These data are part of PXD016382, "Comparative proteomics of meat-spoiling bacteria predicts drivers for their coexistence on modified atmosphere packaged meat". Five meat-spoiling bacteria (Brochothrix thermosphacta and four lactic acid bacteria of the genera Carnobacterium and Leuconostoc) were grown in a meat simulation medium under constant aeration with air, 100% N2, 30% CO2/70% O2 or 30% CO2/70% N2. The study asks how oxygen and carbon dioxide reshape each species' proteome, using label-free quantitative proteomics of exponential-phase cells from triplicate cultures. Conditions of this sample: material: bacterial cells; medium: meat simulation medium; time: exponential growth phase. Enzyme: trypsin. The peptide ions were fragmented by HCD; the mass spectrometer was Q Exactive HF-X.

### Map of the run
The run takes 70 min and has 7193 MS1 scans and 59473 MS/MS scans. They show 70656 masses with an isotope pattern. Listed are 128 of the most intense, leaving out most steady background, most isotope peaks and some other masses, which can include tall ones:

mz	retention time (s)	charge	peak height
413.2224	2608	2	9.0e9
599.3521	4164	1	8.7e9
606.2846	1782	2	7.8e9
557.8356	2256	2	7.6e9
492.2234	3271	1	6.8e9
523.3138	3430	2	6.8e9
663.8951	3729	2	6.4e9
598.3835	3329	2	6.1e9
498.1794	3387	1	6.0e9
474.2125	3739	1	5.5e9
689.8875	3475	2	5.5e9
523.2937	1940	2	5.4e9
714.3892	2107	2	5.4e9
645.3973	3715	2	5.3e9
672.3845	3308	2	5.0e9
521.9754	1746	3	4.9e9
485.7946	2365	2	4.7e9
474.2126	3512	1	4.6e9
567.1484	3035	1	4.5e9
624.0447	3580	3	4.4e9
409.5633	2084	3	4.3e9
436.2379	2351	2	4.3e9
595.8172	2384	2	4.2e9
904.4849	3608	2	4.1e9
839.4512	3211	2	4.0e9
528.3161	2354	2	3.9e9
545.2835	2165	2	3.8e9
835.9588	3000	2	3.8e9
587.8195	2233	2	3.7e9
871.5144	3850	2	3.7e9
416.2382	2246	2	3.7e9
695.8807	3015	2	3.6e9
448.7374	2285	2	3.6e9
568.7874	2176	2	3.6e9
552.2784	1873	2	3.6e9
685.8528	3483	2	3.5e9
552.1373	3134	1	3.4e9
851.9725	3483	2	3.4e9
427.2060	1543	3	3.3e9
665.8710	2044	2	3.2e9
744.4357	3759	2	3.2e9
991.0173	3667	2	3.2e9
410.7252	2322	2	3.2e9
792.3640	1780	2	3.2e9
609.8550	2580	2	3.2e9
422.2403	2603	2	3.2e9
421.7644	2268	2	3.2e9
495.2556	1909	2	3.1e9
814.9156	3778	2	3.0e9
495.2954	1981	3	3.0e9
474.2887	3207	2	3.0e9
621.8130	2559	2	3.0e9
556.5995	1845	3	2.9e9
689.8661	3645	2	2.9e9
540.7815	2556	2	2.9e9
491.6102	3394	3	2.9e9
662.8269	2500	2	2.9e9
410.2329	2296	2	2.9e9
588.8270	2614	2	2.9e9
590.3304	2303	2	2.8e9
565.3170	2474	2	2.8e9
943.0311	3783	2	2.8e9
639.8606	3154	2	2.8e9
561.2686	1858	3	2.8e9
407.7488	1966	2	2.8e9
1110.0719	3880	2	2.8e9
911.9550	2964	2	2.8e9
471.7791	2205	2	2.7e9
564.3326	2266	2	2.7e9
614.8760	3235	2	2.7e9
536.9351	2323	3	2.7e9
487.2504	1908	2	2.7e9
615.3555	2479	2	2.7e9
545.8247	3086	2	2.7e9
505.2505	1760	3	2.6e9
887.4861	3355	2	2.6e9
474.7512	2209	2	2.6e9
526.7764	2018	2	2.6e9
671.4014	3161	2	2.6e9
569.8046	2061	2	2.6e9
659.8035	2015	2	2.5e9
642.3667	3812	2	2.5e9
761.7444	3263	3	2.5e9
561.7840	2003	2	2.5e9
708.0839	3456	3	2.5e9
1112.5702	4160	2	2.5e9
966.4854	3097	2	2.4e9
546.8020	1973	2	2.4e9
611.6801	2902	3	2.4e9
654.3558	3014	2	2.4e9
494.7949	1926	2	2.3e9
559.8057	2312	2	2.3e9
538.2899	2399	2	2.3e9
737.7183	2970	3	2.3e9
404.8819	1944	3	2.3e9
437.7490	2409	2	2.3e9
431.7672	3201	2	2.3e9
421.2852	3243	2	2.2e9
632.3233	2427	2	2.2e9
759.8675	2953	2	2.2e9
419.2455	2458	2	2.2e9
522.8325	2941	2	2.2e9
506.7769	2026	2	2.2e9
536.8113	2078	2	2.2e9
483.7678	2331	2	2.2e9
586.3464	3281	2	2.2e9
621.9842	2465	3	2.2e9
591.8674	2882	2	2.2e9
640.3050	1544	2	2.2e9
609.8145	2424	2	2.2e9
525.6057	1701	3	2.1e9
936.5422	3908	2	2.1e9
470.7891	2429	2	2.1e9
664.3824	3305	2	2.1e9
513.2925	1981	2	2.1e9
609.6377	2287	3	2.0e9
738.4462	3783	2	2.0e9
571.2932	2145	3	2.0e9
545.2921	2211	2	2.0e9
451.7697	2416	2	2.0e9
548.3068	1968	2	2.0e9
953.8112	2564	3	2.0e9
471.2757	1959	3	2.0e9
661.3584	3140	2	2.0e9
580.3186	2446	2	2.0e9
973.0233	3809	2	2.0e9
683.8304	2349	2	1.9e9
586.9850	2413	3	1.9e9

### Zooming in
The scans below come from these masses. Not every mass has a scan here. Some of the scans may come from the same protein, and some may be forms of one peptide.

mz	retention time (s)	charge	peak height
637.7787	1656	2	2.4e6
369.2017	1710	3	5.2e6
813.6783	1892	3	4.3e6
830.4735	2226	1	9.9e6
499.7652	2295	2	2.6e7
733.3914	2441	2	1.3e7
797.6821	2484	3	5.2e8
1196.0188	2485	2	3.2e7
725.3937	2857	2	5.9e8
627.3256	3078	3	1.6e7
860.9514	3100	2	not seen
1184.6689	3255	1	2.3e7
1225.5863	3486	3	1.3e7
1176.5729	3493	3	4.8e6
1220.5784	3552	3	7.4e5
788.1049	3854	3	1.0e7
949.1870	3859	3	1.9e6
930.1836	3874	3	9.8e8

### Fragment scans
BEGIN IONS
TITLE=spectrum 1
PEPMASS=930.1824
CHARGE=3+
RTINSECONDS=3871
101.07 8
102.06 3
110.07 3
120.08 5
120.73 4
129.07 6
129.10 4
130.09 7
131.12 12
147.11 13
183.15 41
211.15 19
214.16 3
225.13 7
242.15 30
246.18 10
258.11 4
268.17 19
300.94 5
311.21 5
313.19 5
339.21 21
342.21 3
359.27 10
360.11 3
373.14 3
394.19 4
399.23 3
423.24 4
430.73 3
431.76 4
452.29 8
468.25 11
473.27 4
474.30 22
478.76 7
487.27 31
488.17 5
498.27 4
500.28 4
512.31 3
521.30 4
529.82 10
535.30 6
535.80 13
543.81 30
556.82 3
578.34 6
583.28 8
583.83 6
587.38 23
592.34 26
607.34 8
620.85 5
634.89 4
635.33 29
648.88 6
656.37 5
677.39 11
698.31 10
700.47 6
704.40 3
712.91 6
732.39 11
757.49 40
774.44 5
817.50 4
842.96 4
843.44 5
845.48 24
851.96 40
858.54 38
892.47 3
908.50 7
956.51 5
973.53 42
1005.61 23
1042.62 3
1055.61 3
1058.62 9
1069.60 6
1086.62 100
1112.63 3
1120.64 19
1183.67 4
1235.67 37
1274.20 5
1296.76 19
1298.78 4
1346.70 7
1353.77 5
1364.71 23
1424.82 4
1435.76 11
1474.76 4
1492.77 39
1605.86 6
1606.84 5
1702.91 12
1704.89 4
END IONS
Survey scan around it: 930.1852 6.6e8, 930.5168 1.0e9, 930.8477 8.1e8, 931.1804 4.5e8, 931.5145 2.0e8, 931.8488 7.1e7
Proposed sequence: LQANAHPIQLPIGAEDDFTGIIDLVK 99%
Protein: Elongation factor G (fusA, A0A2R7ZU98)
Assignments: {"immonium Q": 101.07, "immonium E": 102.06, "immonium H": 110.07, "immonium F": 120.08, "int(GA)": 129.07, "y1-H2O+": 129.10, "y1-NH3+": 130.09, "y1+": 147.11, "int(PI-CO)": 183.15, "int(PI)": 211.15, "a2+": 214.16, "b2-NH3+": 225.13, "b2+": 242.15, "y2+": 246.18, "int(GAE)": 258.11, "int(PIG)": 268.17, "b3+": 313.19, "int(PIQ)": 339.21, "int(IID)": 342.21, "y3+": 359.27, "int(EDD)": 360.11, "int(GAED)": 373.14, "int(ANAH)": 394.19, "int(GIID)": 399.23, "b8++": 423.24, "int(PIQL)": 452.29, "int(PIGAE)": 468.25, "y4+": 474.30, "b9-NH3++": 478.76, "b9++": 487.27, "b5+": 498.27, "b10-NH3++": 535.30, "b10++": 543.81, "int(PIGAED)": 583.28, "b11-NH3++": 583.83, "y5+": 587.38, "b11++": 592.34, "a6+": 607.34, "b6+": 635.33, "b12++": 648.88, "b13++": 677.39, "y6+": 700.47, "b14-NH3++": 704.40, "b14++": 712.91, "b7+": 732.39, "y7+": 757.49, "y16-H2O++": 842.96, "y16-NH3++": 843.44, "b8+": 845.48, "y16++": 851.96, "y8+": 858.54, "b17++": 892.47, "y17++": 908.50, "b9-NH3+": 956.51, "b9+": 973.53, "y9+": 1005.61, "a10+": 1058.62, "b10-NH3+": 1069.60, "b10+": 1086.62, "y10+": 1120.64, "b11+": 1183.67, "y11+": 1235.67, "y24++": 1274.20, "b12+": 1296.76, "y12-H2O+": 1346.70, "b13+": 1353.77, "y12+": 1364.71, "b14+": 1424.82, "y13+": 1435.76, "y14-H2O+": 1474.76, "y14+": 1492.77, "y15+": 1605.86, "y16+": 1702.91}

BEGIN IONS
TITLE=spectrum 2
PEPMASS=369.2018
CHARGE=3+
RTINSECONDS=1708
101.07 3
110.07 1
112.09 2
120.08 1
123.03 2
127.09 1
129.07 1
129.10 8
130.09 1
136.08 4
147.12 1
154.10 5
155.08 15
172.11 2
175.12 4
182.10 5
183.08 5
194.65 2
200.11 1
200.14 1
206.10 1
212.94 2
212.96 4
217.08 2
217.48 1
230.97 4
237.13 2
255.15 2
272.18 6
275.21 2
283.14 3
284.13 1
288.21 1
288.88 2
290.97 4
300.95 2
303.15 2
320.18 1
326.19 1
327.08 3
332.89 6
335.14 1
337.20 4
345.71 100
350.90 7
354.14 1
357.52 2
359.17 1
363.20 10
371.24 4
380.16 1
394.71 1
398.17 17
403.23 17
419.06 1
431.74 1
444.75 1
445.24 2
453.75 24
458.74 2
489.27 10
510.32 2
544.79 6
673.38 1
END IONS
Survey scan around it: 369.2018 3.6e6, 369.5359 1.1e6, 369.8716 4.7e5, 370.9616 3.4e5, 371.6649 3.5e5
Proposed sequence: QATDYRVPR 99%
Protein: Elongation factor G (fusA, A0A2R7ZU98)
Assignments: {"a1+": 101.07, "immonium R-NH3": 112.09, "immonium Y": 136.08, "a2+": 172.11, "y1+": 175.12, "b2-H2O+": 182.10, "b2-NH3+": 183.08, "b2+": 200.11, "int(TD)": 217.08, "y2-NH3+": 255.15, "y2+": 272.18, "b3-H2O+": 283.14, "b3-NH3+": 284.13, "int(YR)": 320.18, "y5-NH3++": 337.20, "y5++": 345.71, "b6-H2O++": 359.17, "precursor-H2O+++": 363.20, "y3+": 371.24, "y6-NH3++": 394.71, "b4-H2O+": 398.17, "y6++": 403.23, "y7-H2O++": 444.75, "y7-NH3++": 445.24, "y7++": 453.75, "y8++": 489.27, "y4-NH3+": 510.32, "y5-NH3+": 673.38}

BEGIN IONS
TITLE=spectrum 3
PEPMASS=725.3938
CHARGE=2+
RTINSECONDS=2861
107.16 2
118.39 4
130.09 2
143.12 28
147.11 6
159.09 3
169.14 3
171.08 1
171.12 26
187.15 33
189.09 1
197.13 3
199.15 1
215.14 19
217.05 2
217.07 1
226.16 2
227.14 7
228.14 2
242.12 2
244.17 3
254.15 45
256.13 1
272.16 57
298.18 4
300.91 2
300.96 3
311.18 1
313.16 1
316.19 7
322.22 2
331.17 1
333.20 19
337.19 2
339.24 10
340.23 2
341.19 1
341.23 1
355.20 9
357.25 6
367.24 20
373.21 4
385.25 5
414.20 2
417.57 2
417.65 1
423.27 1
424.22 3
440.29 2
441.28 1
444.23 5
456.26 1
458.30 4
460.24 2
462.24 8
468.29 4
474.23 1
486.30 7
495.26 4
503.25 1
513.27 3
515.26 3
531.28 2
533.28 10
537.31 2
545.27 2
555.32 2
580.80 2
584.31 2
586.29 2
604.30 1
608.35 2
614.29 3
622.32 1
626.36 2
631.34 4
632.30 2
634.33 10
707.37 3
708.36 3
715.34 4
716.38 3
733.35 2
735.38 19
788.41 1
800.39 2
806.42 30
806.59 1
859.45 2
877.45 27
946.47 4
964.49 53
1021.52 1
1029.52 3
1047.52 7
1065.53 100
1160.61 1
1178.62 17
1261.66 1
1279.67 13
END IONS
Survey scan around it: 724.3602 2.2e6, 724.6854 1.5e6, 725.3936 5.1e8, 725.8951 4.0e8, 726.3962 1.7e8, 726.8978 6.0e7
Proposed sequence: GITITSAATTAEWK 99%
Protein: Elongation factor G (fusA, A0A2R7ZU98)
Assignments: {"y1-NH3+": 130.09, "a2+": 143.12, "y1+": 147.11, "immonium W": 159.09, "int(TS-H2O)": 171.08, "b2+": 171.12, "int(IT-CO)": 187.15, "int(TS)": 189.09, "int(IT-H2O)": 197.13, "int(IT)": 215.14, "a3+": 244.17, "b3-H2O+": 254.15, "b3+": 272.16, "int(TIT-H2O)": 298.18, "int(TIT)": 316.19, "int(TSAA)": 331.17, "y2+": 333.20, "a4+": 357.25, "b4-H2O+": 367.24, "int(ITSA)": 373.21, "b4+": 385.25, "y3-H2O+": 444.23, "a5+": 458.30, "y3+": 462.24, "b5-H2O+": 468.29, "y9-NH3++": 474.23, "b5+": 486.30, "y4+": 533.28, "b6-H2O+": 555.32, "b7-H2O+": 626.36, "y12-H2O++": 631.34, "y5+": 634.33, "precursor-H2O++": 716.38, "y6+": 735.38, "y7-H2O+": 788.41, "y7+": 806.42, "y8-H2O+": 859.45, "y8+": 877.45, "y9-H2O+": 946.47, "y9+": 964.49, "y10-H2O+": 1047.52, "y10+": 1065.53, "y11-H2O+": 1160.61, "y11+": 1178.62, "y12-H2O+": 1261.66, "y12+": 1279.67}

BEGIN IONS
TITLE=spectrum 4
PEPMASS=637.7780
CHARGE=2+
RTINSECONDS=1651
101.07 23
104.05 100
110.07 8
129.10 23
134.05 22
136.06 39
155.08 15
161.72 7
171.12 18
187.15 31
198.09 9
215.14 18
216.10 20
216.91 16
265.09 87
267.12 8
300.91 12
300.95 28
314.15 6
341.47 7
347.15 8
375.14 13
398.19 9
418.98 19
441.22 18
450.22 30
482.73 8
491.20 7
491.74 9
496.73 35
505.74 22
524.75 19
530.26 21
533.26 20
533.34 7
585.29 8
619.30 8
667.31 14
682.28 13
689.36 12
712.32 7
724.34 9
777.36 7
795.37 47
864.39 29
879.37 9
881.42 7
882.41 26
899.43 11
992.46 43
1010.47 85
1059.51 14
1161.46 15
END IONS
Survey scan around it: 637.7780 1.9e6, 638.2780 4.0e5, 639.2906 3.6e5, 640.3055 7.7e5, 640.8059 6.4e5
Proposed sequence: IGETHEGASQMD 99%
Protein: Elongation factor G (fusA, A0A2R7ZU98)
Assignments: {"immonium Q": 101.07, "immonium M": 104.05, "immonium H": 110.07, "y1+": 134.05, "b2+": 171.12, "int(SQ-H2O)": 198.09, "int(SQ)": 216.10, "y2+": 265.09, "y3-H2O+": 375.14, "b8++": 398.19, "b10-H2O++": 496.73, "b10++": 505.74, "b6+": 667.31, "b7+": 724.34, "b8-H2O+": 777.36, "b8+": 795.37, "b9-H2O+": 864.39, "b9+": 882.41, "b10-H2O+": 992.46, "b10+": 1010.47, "y11+": 1161.46}

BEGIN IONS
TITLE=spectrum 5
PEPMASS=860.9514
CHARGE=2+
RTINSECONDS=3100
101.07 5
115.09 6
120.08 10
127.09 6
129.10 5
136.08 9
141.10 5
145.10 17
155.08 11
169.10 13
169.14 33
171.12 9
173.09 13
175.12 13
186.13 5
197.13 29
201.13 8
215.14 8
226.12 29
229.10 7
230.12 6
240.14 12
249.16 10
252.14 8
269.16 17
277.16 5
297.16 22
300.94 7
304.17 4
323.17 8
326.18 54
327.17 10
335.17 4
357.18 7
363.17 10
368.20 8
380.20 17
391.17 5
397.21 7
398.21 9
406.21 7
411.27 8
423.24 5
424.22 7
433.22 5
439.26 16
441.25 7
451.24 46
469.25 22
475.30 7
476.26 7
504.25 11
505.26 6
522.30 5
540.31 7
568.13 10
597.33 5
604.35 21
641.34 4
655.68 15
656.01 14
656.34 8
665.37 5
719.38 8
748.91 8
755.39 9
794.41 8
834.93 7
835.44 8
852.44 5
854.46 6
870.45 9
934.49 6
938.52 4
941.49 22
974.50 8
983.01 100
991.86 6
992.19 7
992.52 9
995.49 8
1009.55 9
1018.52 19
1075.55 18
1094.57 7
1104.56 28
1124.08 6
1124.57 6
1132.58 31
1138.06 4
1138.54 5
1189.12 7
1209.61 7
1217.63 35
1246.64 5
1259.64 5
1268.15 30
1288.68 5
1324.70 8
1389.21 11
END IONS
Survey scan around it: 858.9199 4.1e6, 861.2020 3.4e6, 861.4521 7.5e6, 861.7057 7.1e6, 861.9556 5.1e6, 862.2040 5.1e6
Proposed sequence: IGADFLYSVNSLHER 90%
Protein: Elongation factor G (fusA, A0A2R7ZU98)
Assignments: {"immonium F": 120.08, "immonium Y": 136.08, "b2+": 171.12, "y1+": 175.12, "y2+": 304.17, "b4+": 357.18, "a5+": 476.26, "b5+": 504.25, "y5+": 641.34, "y6+": 755.39, "precursor-NH3++": 852.44, "y7+": 854.46, "y8+": 941.49, "y9+": 1104.56, "y10+": 1217.63}
Likely also present: TAGPAAPVEITGLNNAPQAGDRFVVFEDEKTAR (4+, m/z 861.20): b2+ 173.09, b3+ 230.12, b5+ 398.21, b6+ 469.25, y4+ 475.30, y5+ 604.35, b8+ 665.37, y6+ 719.38, b9+ 794.41, y8+ 995.49, y9+ 1094.57

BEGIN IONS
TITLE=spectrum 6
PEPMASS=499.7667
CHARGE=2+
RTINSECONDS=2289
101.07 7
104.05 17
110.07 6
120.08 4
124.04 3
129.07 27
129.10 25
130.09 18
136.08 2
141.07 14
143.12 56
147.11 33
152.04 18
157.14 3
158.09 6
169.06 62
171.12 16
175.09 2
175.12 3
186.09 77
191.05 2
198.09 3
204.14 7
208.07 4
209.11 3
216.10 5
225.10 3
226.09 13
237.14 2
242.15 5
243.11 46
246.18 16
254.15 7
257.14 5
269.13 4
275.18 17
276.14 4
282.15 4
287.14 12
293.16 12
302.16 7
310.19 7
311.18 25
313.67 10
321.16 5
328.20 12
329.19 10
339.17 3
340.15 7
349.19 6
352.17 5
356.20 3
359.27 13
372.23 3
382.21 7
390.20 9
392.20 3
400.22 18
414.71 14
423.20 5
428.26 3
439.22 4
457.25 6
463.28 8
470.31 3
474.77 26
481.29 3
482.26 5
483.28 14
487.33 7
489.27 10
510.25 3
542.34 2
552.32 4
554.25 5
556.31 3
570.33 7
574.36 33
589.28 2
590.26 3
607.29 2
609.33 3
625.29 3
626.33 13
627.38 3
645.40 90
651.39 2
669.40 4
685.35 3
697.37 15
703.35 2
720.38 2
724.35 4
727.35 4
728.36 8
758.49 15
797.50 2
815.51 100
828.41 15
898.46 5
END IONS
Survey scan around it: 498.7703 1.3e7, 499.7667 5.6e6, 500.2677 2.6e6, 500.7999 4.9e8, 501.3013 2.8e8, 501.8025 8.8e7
Proposed sequence: GIMAHVDAGK 99%
Protein: Elongation factor G (fusA, A0A2R7ZU98)
Assignments: {"immonium M": 104.05, "immonium H": 110.07, "y1-H2O+": 129.10, "y1-NH3+": 130.09, "a2+": 143.12, "y1+": 147.11, "b2+": 171.12, "y2+": 204.14, "y3+": 275.18, "b3+": 302.16, "y6++": 313.67, "int(MAH)": 340.15, "y7++": 349.19, "int(HVD)": 352.17, "y4+": 390.20, "y8++": 414.71, "int(AHVD)": 423.20, "a5+": 482.26, "y5+": 489.27, "b5+": 510.25, "b6+": 609.33, "y6+": 626.33, "y7+": 697.37, "b7+": 724.35, "y8+": 828.41}

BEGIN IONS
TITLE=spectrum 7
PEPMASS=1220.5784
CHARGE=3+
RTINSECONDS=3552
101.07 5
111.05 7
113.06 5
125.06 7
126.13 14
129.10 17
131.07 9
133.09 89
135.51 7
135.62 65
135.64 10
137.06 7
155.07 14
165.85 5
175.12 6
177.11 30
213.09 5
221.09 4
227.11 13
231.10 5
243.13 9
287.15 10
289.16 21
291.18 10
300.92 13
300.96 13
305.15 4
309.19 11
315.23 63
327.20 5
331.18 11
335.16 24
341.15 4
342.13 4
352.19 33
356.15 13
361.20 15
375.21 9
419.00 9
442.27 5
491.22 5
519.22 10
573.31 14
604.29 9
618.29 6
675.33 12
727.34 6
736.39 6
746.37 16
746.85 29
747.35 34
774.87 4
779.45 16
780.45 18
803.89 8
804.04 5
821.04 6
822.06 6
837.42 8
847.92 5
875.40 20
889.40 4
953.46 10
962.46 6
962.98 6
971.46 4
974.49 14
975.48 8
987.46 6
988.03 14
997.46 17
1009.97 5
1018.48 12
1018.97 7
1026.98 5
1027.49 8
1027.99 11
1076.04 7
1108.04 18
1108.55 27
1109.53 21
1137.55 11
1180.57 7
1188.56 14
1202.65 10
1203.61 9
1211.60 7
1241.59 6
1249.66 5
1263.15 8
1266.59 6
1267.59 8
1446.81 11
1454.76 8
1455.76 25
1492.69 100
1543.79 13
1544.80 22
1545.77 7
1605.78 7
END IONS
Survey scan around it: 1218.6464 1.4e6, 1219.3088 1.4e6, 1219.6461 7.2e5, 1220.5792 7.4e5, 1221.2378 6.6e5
Proposed sequence: MKAEIYTN(+0.98)DLGTDIQETEIPEEYVEAANEWR selected as M+1 90%
Protein: Elongation factor G (fusA, A0A2R7ZU98)
Assignments: {"immonium Q": 101.07, "y1+": 175.12, "b3+": 331.18, "int(PEE)": 356.15, "y2+": 361.20, "int(KAEI)": 442.27, "int(PEEY)": 519.22, "b5+": 573.31, "y4+": 604.29, "int(PEEYV)": 618.29, "y5+": 675.33, "b13++": 727.34, "b6+": 736.39, "y6+": 746.37, "y12++": 746.85, "y12++ M+1": 747.35, "b14-H2O++": 774.87, "b7+": 837.42, "b15++": 847.92, "y7+": 875.40, "y8+": 974.49, "b18-H2O++": 1018.48, "b18-NH3++": 1018.97, "b18++": 1027.49, "b18++ M+1": 1027.99, "y9+": 1137.55, "b10+": 1180.57, "b21-NH3++": 1188.56, "y10+": 1266.59, "y10+ M+1": 1267.59, "y12+": 1492.69, "y13+": 1605.78}

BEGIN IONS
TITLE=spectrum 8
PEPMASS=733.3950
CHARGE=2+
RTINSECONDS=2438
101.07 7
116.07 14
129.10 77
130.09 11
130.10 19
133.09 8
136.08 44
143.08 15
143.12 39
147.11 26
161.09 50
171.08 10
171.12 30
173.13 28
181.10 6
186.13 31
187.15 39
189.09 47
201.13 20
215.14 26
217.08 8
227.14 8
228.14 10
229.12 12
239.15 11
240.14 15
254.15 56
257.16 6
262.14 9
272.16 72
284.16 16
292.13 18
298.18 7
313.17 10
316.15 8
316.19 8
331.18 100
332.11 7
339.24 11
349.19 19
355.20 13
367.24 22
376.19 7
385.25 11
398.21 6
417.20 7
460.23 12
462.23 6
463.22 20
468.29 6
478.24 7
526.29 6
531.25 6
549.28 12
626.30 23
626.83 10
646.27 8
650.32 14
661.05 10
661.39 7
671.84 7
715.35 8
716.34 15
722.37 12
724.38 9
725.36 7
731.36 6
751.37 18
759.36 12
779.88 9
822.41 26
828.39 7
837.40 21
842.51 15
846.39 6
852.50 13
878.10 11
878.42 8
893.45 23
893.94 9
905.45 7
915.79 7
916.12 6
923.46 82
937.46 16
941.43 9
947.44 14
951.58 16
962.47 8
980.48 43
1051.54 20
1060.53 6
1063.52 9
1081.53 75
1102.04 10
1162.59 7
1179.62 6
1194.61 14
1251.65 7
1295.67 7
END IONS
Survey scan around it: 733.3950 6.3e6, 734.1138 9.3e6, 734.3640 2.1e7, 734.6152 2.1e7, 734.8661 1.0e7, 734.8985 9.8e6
Against scan 3, this peptide measures about 16.00 Da heavier. Shared peaks include that scan's b2+, b3+, b4+ and y1+. Shifted by that mass: that scan's y2+ to 349.19, y3+ to 478.24, y4+ to 549.28, y5+ to 650.32, y6+ to 751.37.
Proposed sequence: GITITSAATTAEW(+15.99)K 90%
Protein: Elongation factor G (fusA, A0A2R7ZU98)
Assignments: {"y1-H2O+": 129.10, "y1-NH3+": 130.09, "a2+": 143.12, "y1+": 147.11, "b2+": 171.12, "b3-H2O+": 254.15, "b3+": 272.16, "int(TIT-H2O)": 298.18, "int(TIT)": 316.19, "y2-H2O+": 331.18, "y2+": 349.19, "b4-H2O+": 367.24, "b4+": 385.25, "y3-H2O+": 460.23, "b5-H2O+": 468.29, "y3+": 478.24, "y4+": 549.28, "y5+": 650.32, "y6+": 751.37, "y7+": 822.41, "y8+": 893.45, "y9-H2O+": 962.47, "y9+": 980.48, "y10-H2O+": 1063.52, "y10+": 1081.53, "y11+": 1194.61, "y12+": 1295.67}

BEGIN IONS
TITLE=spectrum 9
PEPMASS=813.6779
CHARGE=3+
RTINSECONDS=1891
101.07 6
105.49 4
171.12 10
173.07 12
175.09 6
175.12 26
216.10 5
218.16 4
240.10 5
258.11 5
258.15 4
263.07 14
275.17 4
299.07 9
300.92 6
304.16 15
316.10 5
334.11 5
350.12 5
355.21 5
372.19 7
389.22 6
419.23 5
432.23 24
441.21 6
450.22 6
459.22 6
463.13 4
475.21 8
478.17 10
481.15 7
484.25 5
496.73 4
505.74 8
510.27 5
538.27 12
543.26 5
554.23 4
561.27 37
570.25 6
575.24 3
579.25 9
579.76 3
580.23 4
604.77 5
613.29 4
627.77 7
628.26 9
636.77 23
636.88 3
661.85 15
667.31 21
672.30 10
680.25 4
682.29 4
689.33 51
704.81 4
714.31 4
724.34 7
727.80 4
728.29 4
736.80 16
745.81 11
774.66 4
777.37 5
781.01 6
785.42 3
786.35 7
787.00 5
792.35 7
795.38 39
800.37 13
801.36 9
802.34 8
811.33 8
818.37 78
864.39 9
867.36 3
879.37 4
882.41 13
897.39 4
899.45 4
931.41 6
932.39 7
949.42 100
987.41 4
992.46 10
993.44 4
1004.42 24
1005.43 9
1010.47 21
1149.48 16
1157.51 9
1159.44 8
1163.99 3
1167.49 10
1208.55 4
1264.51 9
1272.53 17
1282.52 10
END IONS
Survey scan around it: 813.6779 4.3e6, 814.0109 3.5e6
Compared with scan 4, this peptide measures about 1164.47 Da heavier. Shared peaks include scan 4's b2+, b6+, b7+, b8+, b9+, b10+ and b10++.
Proposed sequence: IGETHEGASQM(+15.99)DW(+31.99)MEQEQER 90%
Protein: Elongation factor G (fusA, A0A2R7ZU98)
Assignments: {"immonium Q": 101.07, "b2+": 171.12, "y1+": 175.12, "int(SQ)": 216.10, "int(EQ-H2O)": 240.10, "int(EQ)": 258.11, "int(M(+15.99)D)": 263.07, "y2+": 304.16, "int(DW(+31.99))": 334.11, "int(W(+31.99)M)": 350.12, "y3+": 432.23, "y7++": 475.21, "int(SQM(+15.99)D)": 478.17, "int(M(+15.99)DW(+31.99))": 481.15, "b10-H2O++": 496.73, "b10++": 505.74, "a5+": 510.27, "b5+": 538.27, "y4-H2O+": 543.26, "y4+": 561.27, "b11-H2O++": 570.25, "y8-H2O++": 575.24, "b11++": 579.25, "b12-H2O++": 627.77, "b12-NH3++": 628.26, "b12++": 636.77, "b6+": 667.31, "y5-NH3+": 672.30, "y5+": 689.33, "b7+": 724.34, "b13-H2O++": 736.80, "b13++": 745.81, "b8-H2O+": 777.37, "precursor-CH4SO+++": 792.35, "b8+": 795.38, "y6-H2O+": 800.37, "b14++": 811.33, "y6+": 818.37, "b9-H2O+": 864.39, "b9+": 882.41, "y7-H2O+": 931.41, "y7-NH3+": 932.39, "y7+": 949.42, "b10-H2O+": 992.46, "b10-NH3+": 993.44, "b10+": 1010.47, "y8-H2O+": 1149.48, "b11+": 1157.51, "y8+": 1167.49, "y9-H2O+": 1264.51, "b12+": 1272.53, "y9+": 1282.52}

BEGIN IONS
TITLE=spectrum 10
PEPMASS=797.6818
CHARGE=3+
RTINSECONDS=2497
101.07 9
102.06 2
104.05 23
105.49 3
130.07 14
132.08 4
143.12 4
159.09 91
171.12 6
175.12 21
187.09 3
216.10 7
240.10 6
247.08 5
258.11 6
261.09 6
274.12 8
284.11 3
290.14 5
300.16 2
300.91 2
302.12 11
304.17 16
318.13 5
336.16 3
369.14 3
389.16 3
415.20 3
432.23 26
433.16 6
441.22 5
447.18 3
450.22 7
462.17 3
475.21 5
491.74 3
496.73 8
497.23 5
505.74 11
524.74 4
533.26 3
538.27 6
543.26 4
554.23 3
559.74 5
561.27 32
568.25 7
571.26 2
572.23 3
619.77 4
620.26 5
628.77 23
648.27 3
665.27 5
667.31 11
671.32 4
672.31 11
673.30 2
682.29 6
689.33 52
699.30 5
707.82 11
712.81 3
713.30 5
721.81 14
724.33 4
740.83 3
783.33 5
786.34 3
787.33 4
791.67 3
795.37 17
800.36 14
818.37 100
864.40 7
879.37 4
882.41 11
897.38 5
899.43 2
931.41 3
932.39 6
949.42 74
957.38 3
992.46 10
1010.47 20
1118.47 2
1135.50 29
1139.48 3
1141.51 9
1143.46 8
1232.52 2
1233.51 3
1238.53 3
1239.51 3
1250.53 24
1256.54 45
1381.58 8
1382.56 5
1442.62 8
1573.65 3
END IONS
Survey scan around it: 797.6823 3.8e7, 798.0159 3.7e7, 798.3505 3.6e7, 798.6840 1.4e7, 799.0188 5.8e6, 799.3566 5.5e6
Relative to scan 4, the neutral mass is about 1116.48 Da heavier. Recurring here: scan 4's b2+, b6+, b7+, b8+, b9+, b10+ and b10++. Moved by the same mass: that scan's y1+ to 1250.53 (y9+ here), y2+ to 1381.58 (y10+ here).
Proposed sequence: IGETHEGASQMDWMEQEQER 99%
Protein: Elongation factor G (fusA, A0A2R7ZU98)
Assignments: {"immonium Q": 101.07, "immonium E": 102.06, "immonium M": 104.05, "a2+": 143.12, "immonium W": 159.09, "b2+": 171.12, "y1+": 175.12, "int(SQ)": 216.10, "int(EQ-H2O)": 240.10, "int(MD)": 247.08, "int(EQ)": 258.11, "int(ME)": 261.09, "int(DW-CO)": 274.12, "int(WM-CO)": 290.14, "b3+": 300.16, "int(DW)": 302.12, "y2+": 304.17, "int(WM)": 318.13, "y5-H2O++": 336.16, "int(MEQ)": 389.16, "y3-NH3+": 415.20, "y3+": 432.23, "int(MDW)": 433.16, "int(WME)": 447.18, "int(SQMD)": 462.17, "y7++": 475.21, "b10-H2O++": 496.73, "b10-NH3++": 497.23, "b10++": 505.74, "b5+": 538.27, "y4-H2O+": 543.26, "y8-NH3++": 559.74, "y4+": 561.27, "y8++": 568.25, "b11++": 571.26, "b12-H2O++": 619.77, "b12-NH3++": 620.26, "b12++": 628.77, "b6+": 667.31, "y5-H2O+": 671.32, "y5-NH3+": 672.31, "y10-H2O++": 682.29, "y5+": 689.33, "b13-H2O++": 712.81, "b13-NH3++": 713.30, "b13++": 721.81, "b7+": 724.33, "b14++": 787.33, "precursor-H2O+++": 791.67, "b8+": 795.37, "y6-H2O+": 800.36, "y6+": 818.37, "b9-H2O+": 864.40, "b9+": 882.41, "y7-H2O+": 931.41, "y7-NH3+": 932.39, "y7+": 949.42, "b10-H2O+": 992.46, "b10+": 1010.47, "y8-NH3+": 1118.47, "y8+": 1135.50, "y19++": 1139.48, "b11+": 1141.51, "y9-H2O+": 1232.52, "y9-NH3+": 1233.51, "b12-H2O+": 1238.53, "b12-NH3+": 1239.51, "y9+": 1250.53, "b12+": 1256.54, "y10+": 1381.58, "b13+": 1442.62, "b14+": 1573.65}

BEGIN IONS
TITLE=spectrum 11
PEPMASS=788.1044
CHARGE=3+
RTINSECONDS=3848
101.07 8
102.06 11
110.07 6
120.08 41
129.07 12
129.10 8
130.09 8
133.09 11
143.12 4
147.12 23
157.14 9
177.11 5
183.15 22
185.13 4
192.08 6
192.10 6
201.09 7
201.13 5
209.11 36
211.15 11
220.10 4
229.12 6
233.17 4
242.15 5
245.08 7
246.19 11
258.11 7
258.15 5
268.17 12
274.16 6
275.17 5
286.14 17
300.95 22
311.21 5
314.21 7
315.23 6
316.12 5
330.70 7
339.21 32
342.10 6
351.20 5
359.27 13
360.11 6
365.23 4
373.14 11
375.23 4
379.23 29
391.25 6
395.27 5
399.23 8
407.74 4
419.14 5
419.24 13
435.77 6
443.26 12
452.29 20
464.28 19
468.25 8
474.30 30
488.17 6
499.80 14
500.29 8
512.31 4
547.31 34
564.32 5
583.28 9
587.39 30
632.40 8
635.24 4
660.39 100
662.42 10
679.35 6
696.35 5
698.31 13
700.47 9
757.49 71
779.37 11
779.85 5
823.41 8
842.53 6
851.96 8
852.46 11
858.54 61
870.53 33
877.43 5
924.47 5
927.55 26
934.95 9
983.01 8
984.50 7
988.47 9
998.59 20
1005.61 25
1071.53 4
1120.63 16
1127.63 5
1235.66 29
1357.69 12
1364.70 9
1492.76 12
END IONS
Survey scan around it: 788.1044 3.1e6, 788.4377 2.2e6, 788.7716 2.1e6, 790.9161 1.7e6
Compared with scan 1, this peptide measures about 426.23 Da lighter. Recurring here: that scan's y7+, y8+, y9+, y10+, y11+, y12+, y14+ and y16++. Shifted by that mass, divided by the ion's charge: that scan's b8+ to 419.24 (b4+ here), b9+ to 547.31 (b5+ here), b9++ to 274.16 (b5++ here), b10+ to 660.39 (b6+ here), b10++ to 330.70 (b6++ here).
Proposed sequence: AHPIQLPIGAEDDFTGIIDLVK 99%
Protein: Elongation factor G (fusA, A0A2R7ZU98)
Assignments: {"immonium Q": 101.07, "immonium E": 102.06, "immonium H": 110.07, "immonium F": 120.08, "int(GA)": 129.07, "y1-H2O+": 129.10, "y1-NH3+": 130.09, "y1+": 147.12, "int(PI-CO)": 183.15, "int(AE)": 201.09, "int(ID-CO)": 201.13, "b2+": 209.11, "int(PI)": 211.15, "int(ID)": 229.12, "int(IQ)": 242.15, "int(ED)": 245.08, "y2+": 246.19, "int(GAE)": 258.11, "int(PIG)": 268.17, "b5++": 274.16, "int(AED)": 316.12, "b6++": 330.70, "int(PIQ)": 339.21, "int(EDD-H2O)": 342.10, "y3+": 359.27, "int(EDD)": 360.11, "int(GAED)": 373.14, "b7++": 379.23, "a4+": 391.25, "int(GIID)": 399.23, "b4+": 419.24, "b8++": 435.77, "int(PIQL)": 452.29, "b9++": 464.28, "int(PIGAE)": 468.25, "y4+": 474.30, "b10++": 499.80, "b5+": 547.31, "b11++": 564.32, "int(PIGAED)": 583.28, "y5+": 587.39, "a6+": 632.40, "b6+": 660.39, "b13++": 679.35, "y6+": 700.47, "y7+": 757.49, "b16-NH3++": 823.41, "a8+": 842.53, "y16++": 851.96, "y16++ M+1": 852.46, "y8+": 858.54, "b8+": 870.53, "b9+": 927.55, "b10+": 998.59, "y9+": 1005.61, "y10+": 1120.63, "b11+": 1127.63, "y11+": 1235.66, "b13+": 1357.69, "y12+": 1364.70, "y14+": 1492.76}

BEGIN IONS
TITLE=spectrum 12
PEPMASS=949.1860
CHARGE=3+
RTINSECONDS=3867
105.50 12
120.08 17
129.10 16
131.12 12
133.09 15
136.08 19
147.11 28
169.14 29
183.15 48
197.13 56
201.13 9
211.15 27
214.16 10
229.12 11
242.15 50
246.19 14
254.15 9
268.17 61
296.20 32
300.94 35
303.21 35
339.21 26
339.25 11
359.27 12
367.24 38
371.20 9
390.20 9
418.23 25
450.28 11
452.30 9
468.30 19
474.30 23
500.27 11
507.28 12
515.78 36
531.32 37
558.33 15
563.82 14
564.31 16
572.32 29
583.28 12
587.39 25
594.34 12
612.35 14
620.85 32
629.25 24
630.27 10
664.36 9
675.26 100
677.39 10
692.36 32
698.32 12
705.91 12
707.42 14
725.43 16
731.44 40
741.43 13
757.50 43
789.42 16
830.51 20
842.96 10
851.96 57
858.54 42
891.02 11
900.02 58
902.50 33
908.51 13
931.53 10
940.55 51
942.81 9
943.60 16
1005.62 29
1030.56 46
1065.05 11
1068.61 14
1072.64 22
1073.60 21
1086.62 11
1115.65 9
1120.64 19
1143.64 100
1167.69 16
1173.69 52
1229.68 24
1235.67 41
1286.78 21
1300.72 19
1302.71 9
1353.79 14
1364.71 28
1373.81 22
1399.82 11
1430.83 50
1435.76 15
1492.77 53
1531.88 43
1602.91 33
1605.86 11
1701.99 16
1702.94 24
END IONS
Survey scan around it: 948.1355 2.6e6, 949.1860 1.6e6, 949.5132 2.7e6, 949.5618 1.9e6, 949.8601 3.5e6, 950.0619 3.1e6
Against scan 1, the neutral mass is about 57.01 Da heavier. The peaks in common include that scan's y10+, y11+, y12+, y13+, y14+, y15+, y16++ and y17++. Moved by the same mass, divided by the ion's charge: that scan's b6+ to 692.36, b8+ to 902.50, b9+ to 1030.56, b9++ to 515.78, b10+ to 1143.64.
Proposed sequence: LQANAH(+57.02)PIQLPIGAEDDFTGIIDLVK 70% or none of these 30%
Protein: Elongation factor G (fusA, A0A2R7ZU98), if the peptide is right
Assignments: {"immonium F": 120.08, "y1-H2O+": 129.10, "y1+": 147.11, "a2+": 214.16, "b2+": 242.15, "y2+": 246.19, "int(PIG)": 268.17, "int(PIQ)": 339.21, "y3+": 359.27, "int(IGAE)": 371.20, "y4+": 474.30, "b9++": 515.78, "b10-NH3++": 563.82, "b10-NH3++ M+1": 564.31, "b10++": 572.32, "int(PIGAED)": 583.28, "y5+": 587.39, "b11-NH3++": 612.35, "b11++": 620.85, "a6+": 664.36, "b12++": 677.39, "b6+": 692.36, "b13++": 705.91, "b14++": 741.43, "y7+": 757.50, "b7+": 789.42, "y16-H2O++": 842.96, "y16++": 851.96, "y8+": 858.54, "b8+": 902.50, "y17++": 908.51, "y9+": 1005.62, "b9+": 1030.56, "y20-H2O++": 1068.61, "a10+": 1115.65, "y10+": 1120.64, "b10+": 1143.64, "y11+": 1235.67, "y24++": 1302.71, "b12+": 1353.79, "y12+": 1364.71, "y13+": 1435.76, "y14+": 1492.77, "y15+": 1605.86}

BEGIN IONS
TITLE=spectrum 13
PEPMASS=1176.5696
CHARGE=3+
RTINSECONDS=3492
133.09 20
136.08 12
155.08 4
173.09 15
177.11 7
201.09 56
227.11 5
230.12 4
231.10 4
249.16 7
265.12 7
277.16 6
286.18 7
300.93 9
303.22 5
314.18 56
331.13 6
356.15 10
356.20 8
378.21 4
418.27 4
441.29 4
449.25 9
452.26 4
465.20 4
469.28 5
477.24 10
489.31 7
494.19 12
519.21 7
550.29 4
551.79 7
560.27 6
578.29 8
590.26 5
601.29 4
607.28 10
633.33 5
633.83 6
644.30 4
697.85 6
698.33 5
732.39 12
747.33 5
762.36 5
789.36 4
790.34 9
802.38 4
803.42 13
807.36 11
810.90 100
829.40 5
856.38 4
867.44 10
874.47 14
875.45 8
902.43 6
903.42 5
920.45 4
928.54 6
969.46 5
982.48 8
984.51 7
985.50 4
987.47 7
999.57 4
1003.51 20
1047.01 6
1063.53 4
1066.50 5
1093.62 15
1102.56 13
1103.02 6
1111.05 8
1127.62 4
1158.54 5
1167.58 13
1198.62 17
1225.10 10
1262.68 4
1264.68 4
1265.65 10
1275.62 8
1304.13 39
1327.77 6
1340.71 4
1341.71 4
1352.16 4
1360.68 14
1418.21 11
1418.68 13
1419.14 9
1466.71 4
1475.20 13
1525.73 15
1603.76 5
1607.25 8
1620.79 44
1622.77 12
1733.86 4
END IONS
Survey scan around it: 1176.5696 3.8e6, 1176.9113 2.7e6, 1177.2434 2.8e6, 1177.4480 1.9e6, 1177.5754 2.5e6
Proposed sequence: AEIYTNDLGTDIQETEIPEEYVEAANEWRK selected as M+1 99%
Protein: Elongation factor G (fusA, A0A2R7ZU98)
Assignments: {"immonium Y": 136.08, "a2+": 173.09, "b2+": 201.09, "int(PE)": 227.11, "int(ET)": 231.10, "int(IY-CO)": 249.16, "int(YT)": 265.12, "int(IY)": 277.16, "a3+": 286.18, "y2+": 303.22, "b3+": 314.18, "int(TND)": 331.13, "int(PEE)": 356.15, "int(IYT)": 378.21, "a4+": 449.25, "b4+": 477.24, "y3+": 489.31, "int(YTND)": 494.19, "int(PEEY)": 519.21, "a5+": 550.29, "y9++": 551.79, "b5-H2O+": 560.27, "b5+": 578.29, "y10++": 633.33, "y11++": 697.85, "y5+": 732.39, "int(PEEYVE)": 747.33, "y12++": 762.36, "b7-H2O+": 789.36, "b7-NH3+": 790.34, "y13-NH3++": 802.38, "y6+": 803.42, "b7+": 807.36, "y13++": 810.90, "y14++": 867.44, "y7+": 874.47, "b8-H2O+": 902.43, "b8-NH3+": 903.42, "b8+": 920.45, "y16++": 982.48, "y8-H2O+": 985.50, "y8+": 1003.51, "y17++": 1047.01, "y18++": 1111.05, "y19++": 1167.58, "y20++": 1225.10, "y10+": 1265.65, "y21++": 1275.62, "y22++": 1304.13, "y23-NH3++": 1352.16, "y23++": 1360.68, "y25-NH3++": 1466.71, "y25++": 1475.20, "y26++": 1525.73, "y13-NH3+": 1603.76, "y27++": 1607.25, "y13+": 1620.79, "y14+": 1733.86}

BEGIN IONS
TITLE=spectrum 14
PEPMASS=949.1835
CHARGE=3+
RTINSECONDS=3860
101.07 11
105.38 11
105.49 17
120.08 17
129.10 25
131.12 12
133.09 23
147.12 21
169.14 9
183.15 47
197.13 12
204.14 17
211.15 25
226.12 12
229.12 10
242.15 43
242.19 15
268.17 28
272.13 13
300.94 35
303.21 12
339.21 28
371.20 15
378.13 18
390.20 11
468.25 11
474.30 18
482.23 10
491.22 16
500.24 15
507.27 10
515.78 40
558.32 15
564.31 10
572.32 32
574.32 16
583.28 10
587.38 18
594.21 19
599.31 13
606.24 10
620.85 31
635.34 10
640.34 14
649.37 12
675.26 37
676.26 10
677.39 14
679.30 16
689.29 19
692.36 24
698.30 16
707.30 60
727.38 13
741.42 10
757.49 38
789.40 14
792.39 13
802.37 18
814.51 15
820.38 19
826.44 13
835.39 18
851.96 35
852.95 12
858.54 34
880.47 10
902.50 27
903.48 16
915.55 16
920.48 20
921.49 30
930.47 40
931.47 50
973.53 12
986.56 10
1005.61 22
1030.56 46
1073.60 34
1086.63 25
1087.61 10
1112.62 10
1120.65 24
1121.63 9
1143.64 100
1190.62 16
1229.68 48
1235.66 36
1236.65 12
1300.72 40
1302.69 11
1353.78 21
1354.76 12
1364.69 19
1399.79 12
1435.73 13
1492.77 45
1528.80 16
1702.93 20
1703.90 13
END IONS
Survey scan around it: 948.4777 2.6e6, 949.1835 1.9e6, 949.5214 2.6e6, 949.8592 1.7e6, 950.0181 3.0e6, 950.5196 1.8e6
Against scan 1, this peptide measures about 57.00 Da heavier. Shared peaks include scan 1's y9+, y10+, y11+, y12+, y13+, y14+, y16+ and y16++. Moved by the same mass, divided by the ion's charge: that scan's b7+ to 789.40, b8+ to 902.50, b9+ to 1030.56, b9++ to 515.78, b10+ to 1143.64.
Proposed sequence: LQANAH(+57.02)PIQLPIGAEDDFTGIIDLVK 70% or none of these 30%
Protein: Elongation factor G (fusA, A0A2R7ZU98), if the peptide is right
Assignments: {"immonium Q": 101.07, "immonium F": 120.08, "y1-H2O+": 129.10, "y1+": 147.12, "b2+": 242.15, "int(PIG)": 268.17, "int(PIQ)": 339.21, "int(IGAE)": 371.20, "int(DDF)": 378.13, "int(PIGAE)": 468.25, "y4+": 474.30, "b9-NH3++": 507.27, "b9++": 515.78, "b10++": 572.32, "int(PIGAED)": 583.28, "y5+": 587.38, "b11++": 620.85, "b12++": 677.39, "b6+": 692.36, "b14++": 741.42, "y7+": 757.49, "b7+": 789.40, "y16++": 851.96, "y8+": 858.54, "b8+": 902.50, "y9+": 1005.61, "b9+": 1030.56, "y10+": 1120.65, "b10+": 1143.64, "y11+": 1235.66, "y24++": 1302.69, "b12+": 1353.78, "y12+": 1364.69, "y13+": 1435.73, "y14+": 1492.77, "y16+": 1702.93}

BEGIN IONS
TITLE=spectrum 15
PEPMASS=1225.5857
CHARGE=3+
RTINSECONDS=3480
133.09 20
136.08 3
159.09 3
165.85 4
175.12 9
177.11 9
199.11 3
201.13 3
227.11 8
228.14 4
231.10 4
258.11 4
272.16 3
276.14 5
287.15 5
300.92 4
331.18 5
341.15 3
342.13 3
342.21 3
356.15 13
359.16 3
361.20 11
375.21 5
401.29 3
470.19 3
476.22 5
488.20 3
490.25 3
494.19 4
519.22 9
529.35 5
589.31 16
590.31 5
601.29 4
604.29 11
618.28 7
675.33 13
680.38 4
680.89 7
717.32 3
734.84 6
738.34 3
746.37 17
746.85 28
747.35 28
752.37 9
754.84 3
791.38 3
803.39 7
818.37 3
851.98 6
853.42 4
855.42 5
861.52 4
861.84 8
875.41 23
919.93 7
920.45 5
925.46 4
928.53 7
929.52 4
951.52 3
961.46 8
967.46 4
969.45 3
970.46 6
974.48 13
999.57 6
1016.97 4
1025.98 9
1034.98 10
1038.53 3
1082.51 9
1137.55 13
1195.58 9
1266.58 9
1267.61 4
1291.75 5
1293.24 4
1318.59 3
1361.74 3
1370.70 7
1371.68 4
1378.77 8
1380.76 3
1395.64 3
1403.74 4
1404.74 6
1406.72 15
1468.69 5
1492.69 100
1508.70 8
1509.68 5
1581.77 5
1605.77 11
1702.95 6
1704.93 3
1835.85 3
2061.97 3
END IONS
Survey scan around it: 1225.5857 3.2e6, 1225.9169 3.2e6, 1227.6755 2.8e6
Proposed sequence: M(+15.99)KAEIYTNDLGTDIQETEIPEEYVEAANEWR selected as M+1 99%
Protein: Elongation factor G (fusA, A0A2R7ZU98)
Assignments: {"immonium Y": 136.08, "immonium W": 159.09, "y1+": 175.12, "int(PE-CO)": 199.11, "int(PE)": 227.11, "int(ET)": 231.10, "int(QE)": 258.11, "int(LGT)": 272.16, "b2+": 276.14, "int(QET-H2O)": 341.15, "int(PEE)": 356.15, "int(QET)": 359.16, "y2+": 361.20, "b4+": 476.22, "int(QETE)": 488.20, "y3+": 490.25, "int(YTND)": 494.19, "int(PEEY)": 519.22, "b5+": 589.31, "y4+": 604.29, "b11-NH3++": 618.28, "y5+": 675.33, "b13++": 734.84, "y12-NH3++": 738.34, "y6+": 746.37, "y12++": 746.85, "y12++ M+1": 747.35, "b6+": 752.37, "b14++": 791.38, "y13++": 803.39, "b7+": 853.42, "b15++": 855.42, "y7+": 875.41, "b16++": 919.93, "b17-H2O++": 961.46, "b8+": 967.46, "b17++": 970.46, "y8+": 974.48, "b18-H2O++": 1025.98, "b18++": 1034.98, "b19-H2O++": 1082.51, "y9+": 1137.55, "b10+": 1195.58, "y10+": 1266.58, "y11+": 1395.64, "b13+": 1468.69, "y12+": 1492.69, "b14+": 1581.77, "y13+": 1605.77, "y15+": 1835.85}

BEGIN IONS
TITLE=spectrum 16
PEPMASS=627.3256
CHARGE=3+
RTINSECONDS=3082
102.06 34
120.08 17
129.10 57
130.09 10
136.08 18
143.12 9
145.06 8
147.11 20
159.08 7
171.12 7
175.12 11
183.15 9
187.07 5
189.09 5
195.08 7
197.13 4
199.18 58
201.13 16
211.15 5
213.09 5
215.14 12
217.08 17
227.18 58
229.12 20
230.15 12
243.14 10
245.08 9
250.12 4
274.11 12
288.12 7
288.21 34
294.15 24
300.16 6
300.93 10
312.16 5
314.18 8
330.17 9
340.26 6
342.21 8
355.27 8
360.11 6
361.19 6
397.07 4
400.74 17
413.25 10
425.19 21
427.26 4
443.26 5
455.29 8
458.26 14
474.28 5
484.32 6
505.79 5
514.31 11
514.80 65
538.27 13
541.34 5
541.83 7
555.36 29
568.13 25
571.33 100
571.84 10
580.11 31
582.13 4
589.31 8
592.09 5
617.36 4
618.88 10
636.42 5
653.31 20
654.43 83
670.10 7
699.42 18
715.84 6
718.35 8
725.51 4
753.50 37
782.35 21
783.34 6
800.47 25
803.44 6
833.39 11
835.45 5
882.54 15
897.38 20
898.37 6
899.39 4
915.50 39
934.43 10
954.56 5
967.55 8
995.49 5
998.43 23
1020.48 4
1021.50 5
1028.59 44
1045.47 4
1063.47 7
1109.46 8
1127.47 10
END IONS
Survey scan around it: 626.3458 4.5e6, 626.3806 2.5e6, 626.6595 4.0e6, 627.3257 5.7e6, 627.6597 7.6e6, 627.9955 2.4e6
Proposed sequence: KLIEAVVETDEDLMM(+15.99)K 95%
Protein: Elongation factor G (fusA, A0A2R7ZU98)
Assignments: {"immonium E": 102.06, "y1-H2O+": 129.10, "y1-NH3+": 130.09, "y1+": 147.11, "y2-CH4SO+": 230.15, "y2+": 294.15, "int(EAV)": 300.16, "int(VET-H2O)": 312.16, "int(IEA)": 314.18, "int(VET)": 330.17, "b3+": 355.27, "int(DED)": 360.11, "y3-CH4SO+": 361.19, "int(IEAV)": 413.25, "y3+": 425.19, "int(LIEA)": 427.26, "y4-CH4SO+": 474.28, "b4+": 484.32, "b5+": 555.36, "y5-CH4SO+": 589.31, "b6-H2O+": 636.42, "y5+": 653.31, "b6+": 654.43, "y6-CH4SO+": 718.35, "a7+": 725.51, "b7+": 753.50, "y6+": 782.35, "y7-CH4SO+": 833.39, "b8+": 882.54, "y7+": 897.38, "y8-CH4SO+": 934.43, "y8+": 998.43, "y9-CH4SO+": 1063.47, "y9-H2O+": 1109.46, "y9+": 1127.47}

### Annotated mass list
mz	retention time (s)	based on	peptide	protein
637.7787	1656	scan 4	IGETHEGASQMD	fusA
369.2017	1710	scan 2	QATDYRVPR	fusA
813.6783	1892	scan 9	IGETHEGASQM(+15.99)DW(+31.99)MEQEQER	fusA
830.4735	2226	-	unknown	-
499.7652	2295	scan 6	GIMAHVDAGK	fusA
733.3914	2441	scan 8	GITITSAATTAEW(+15.99)K	fusA
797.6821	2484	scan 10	IGETHEGASQMDWMEQEQER	fusA
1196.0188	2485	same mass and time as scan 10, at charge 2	IGETHEGASQMDWMEQEQER	fusA
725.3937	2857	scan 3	GITITSAATTAEWK	fusA
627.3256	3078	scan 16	KLIEAVVETDEDLMM(+15.99)K	fusA
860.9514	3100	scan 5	IGADFLYSVNSLHER	fusA
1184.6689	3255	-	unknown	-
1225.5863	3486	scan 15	M(+15.99)KAEIYTNDLGTDIQETEIPEEYVEAANEWR selected as M+1	fusA
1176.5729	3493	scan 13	AEIYTNDLGTDIQETEIPEEYVEAANEWRK selected as M+1	fusA
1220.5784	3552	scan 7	MKAEIYTN(+0.98)DLGTDIQETEIPEEYVEAANEWR selected as M+1	fusA
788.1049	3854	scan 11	AHPIQLPIGAEDDFTGIIDLVK	fusA
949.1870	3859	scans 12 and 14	LQANAH(+57.02)PIQLPIGAEDDFTGIIDLVK (uncertain)	fusA, if the peptide is right
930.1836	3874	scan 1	LQANAHPIQLPIGAEDDFTGIIDLVK	fusA

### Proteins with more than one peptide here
- Scans 1, 2, 3, 4, 5, 6, 7, 8, 9, 10, 11, 13, 15 and 16: 11 peptides of Elongation factor G (fusA, A0A2R7ZU98). These scans cover residues 15-24, 41-74, 123-131 and 141-229 of its 693 residues. Scans 12 and 14 may belong here too.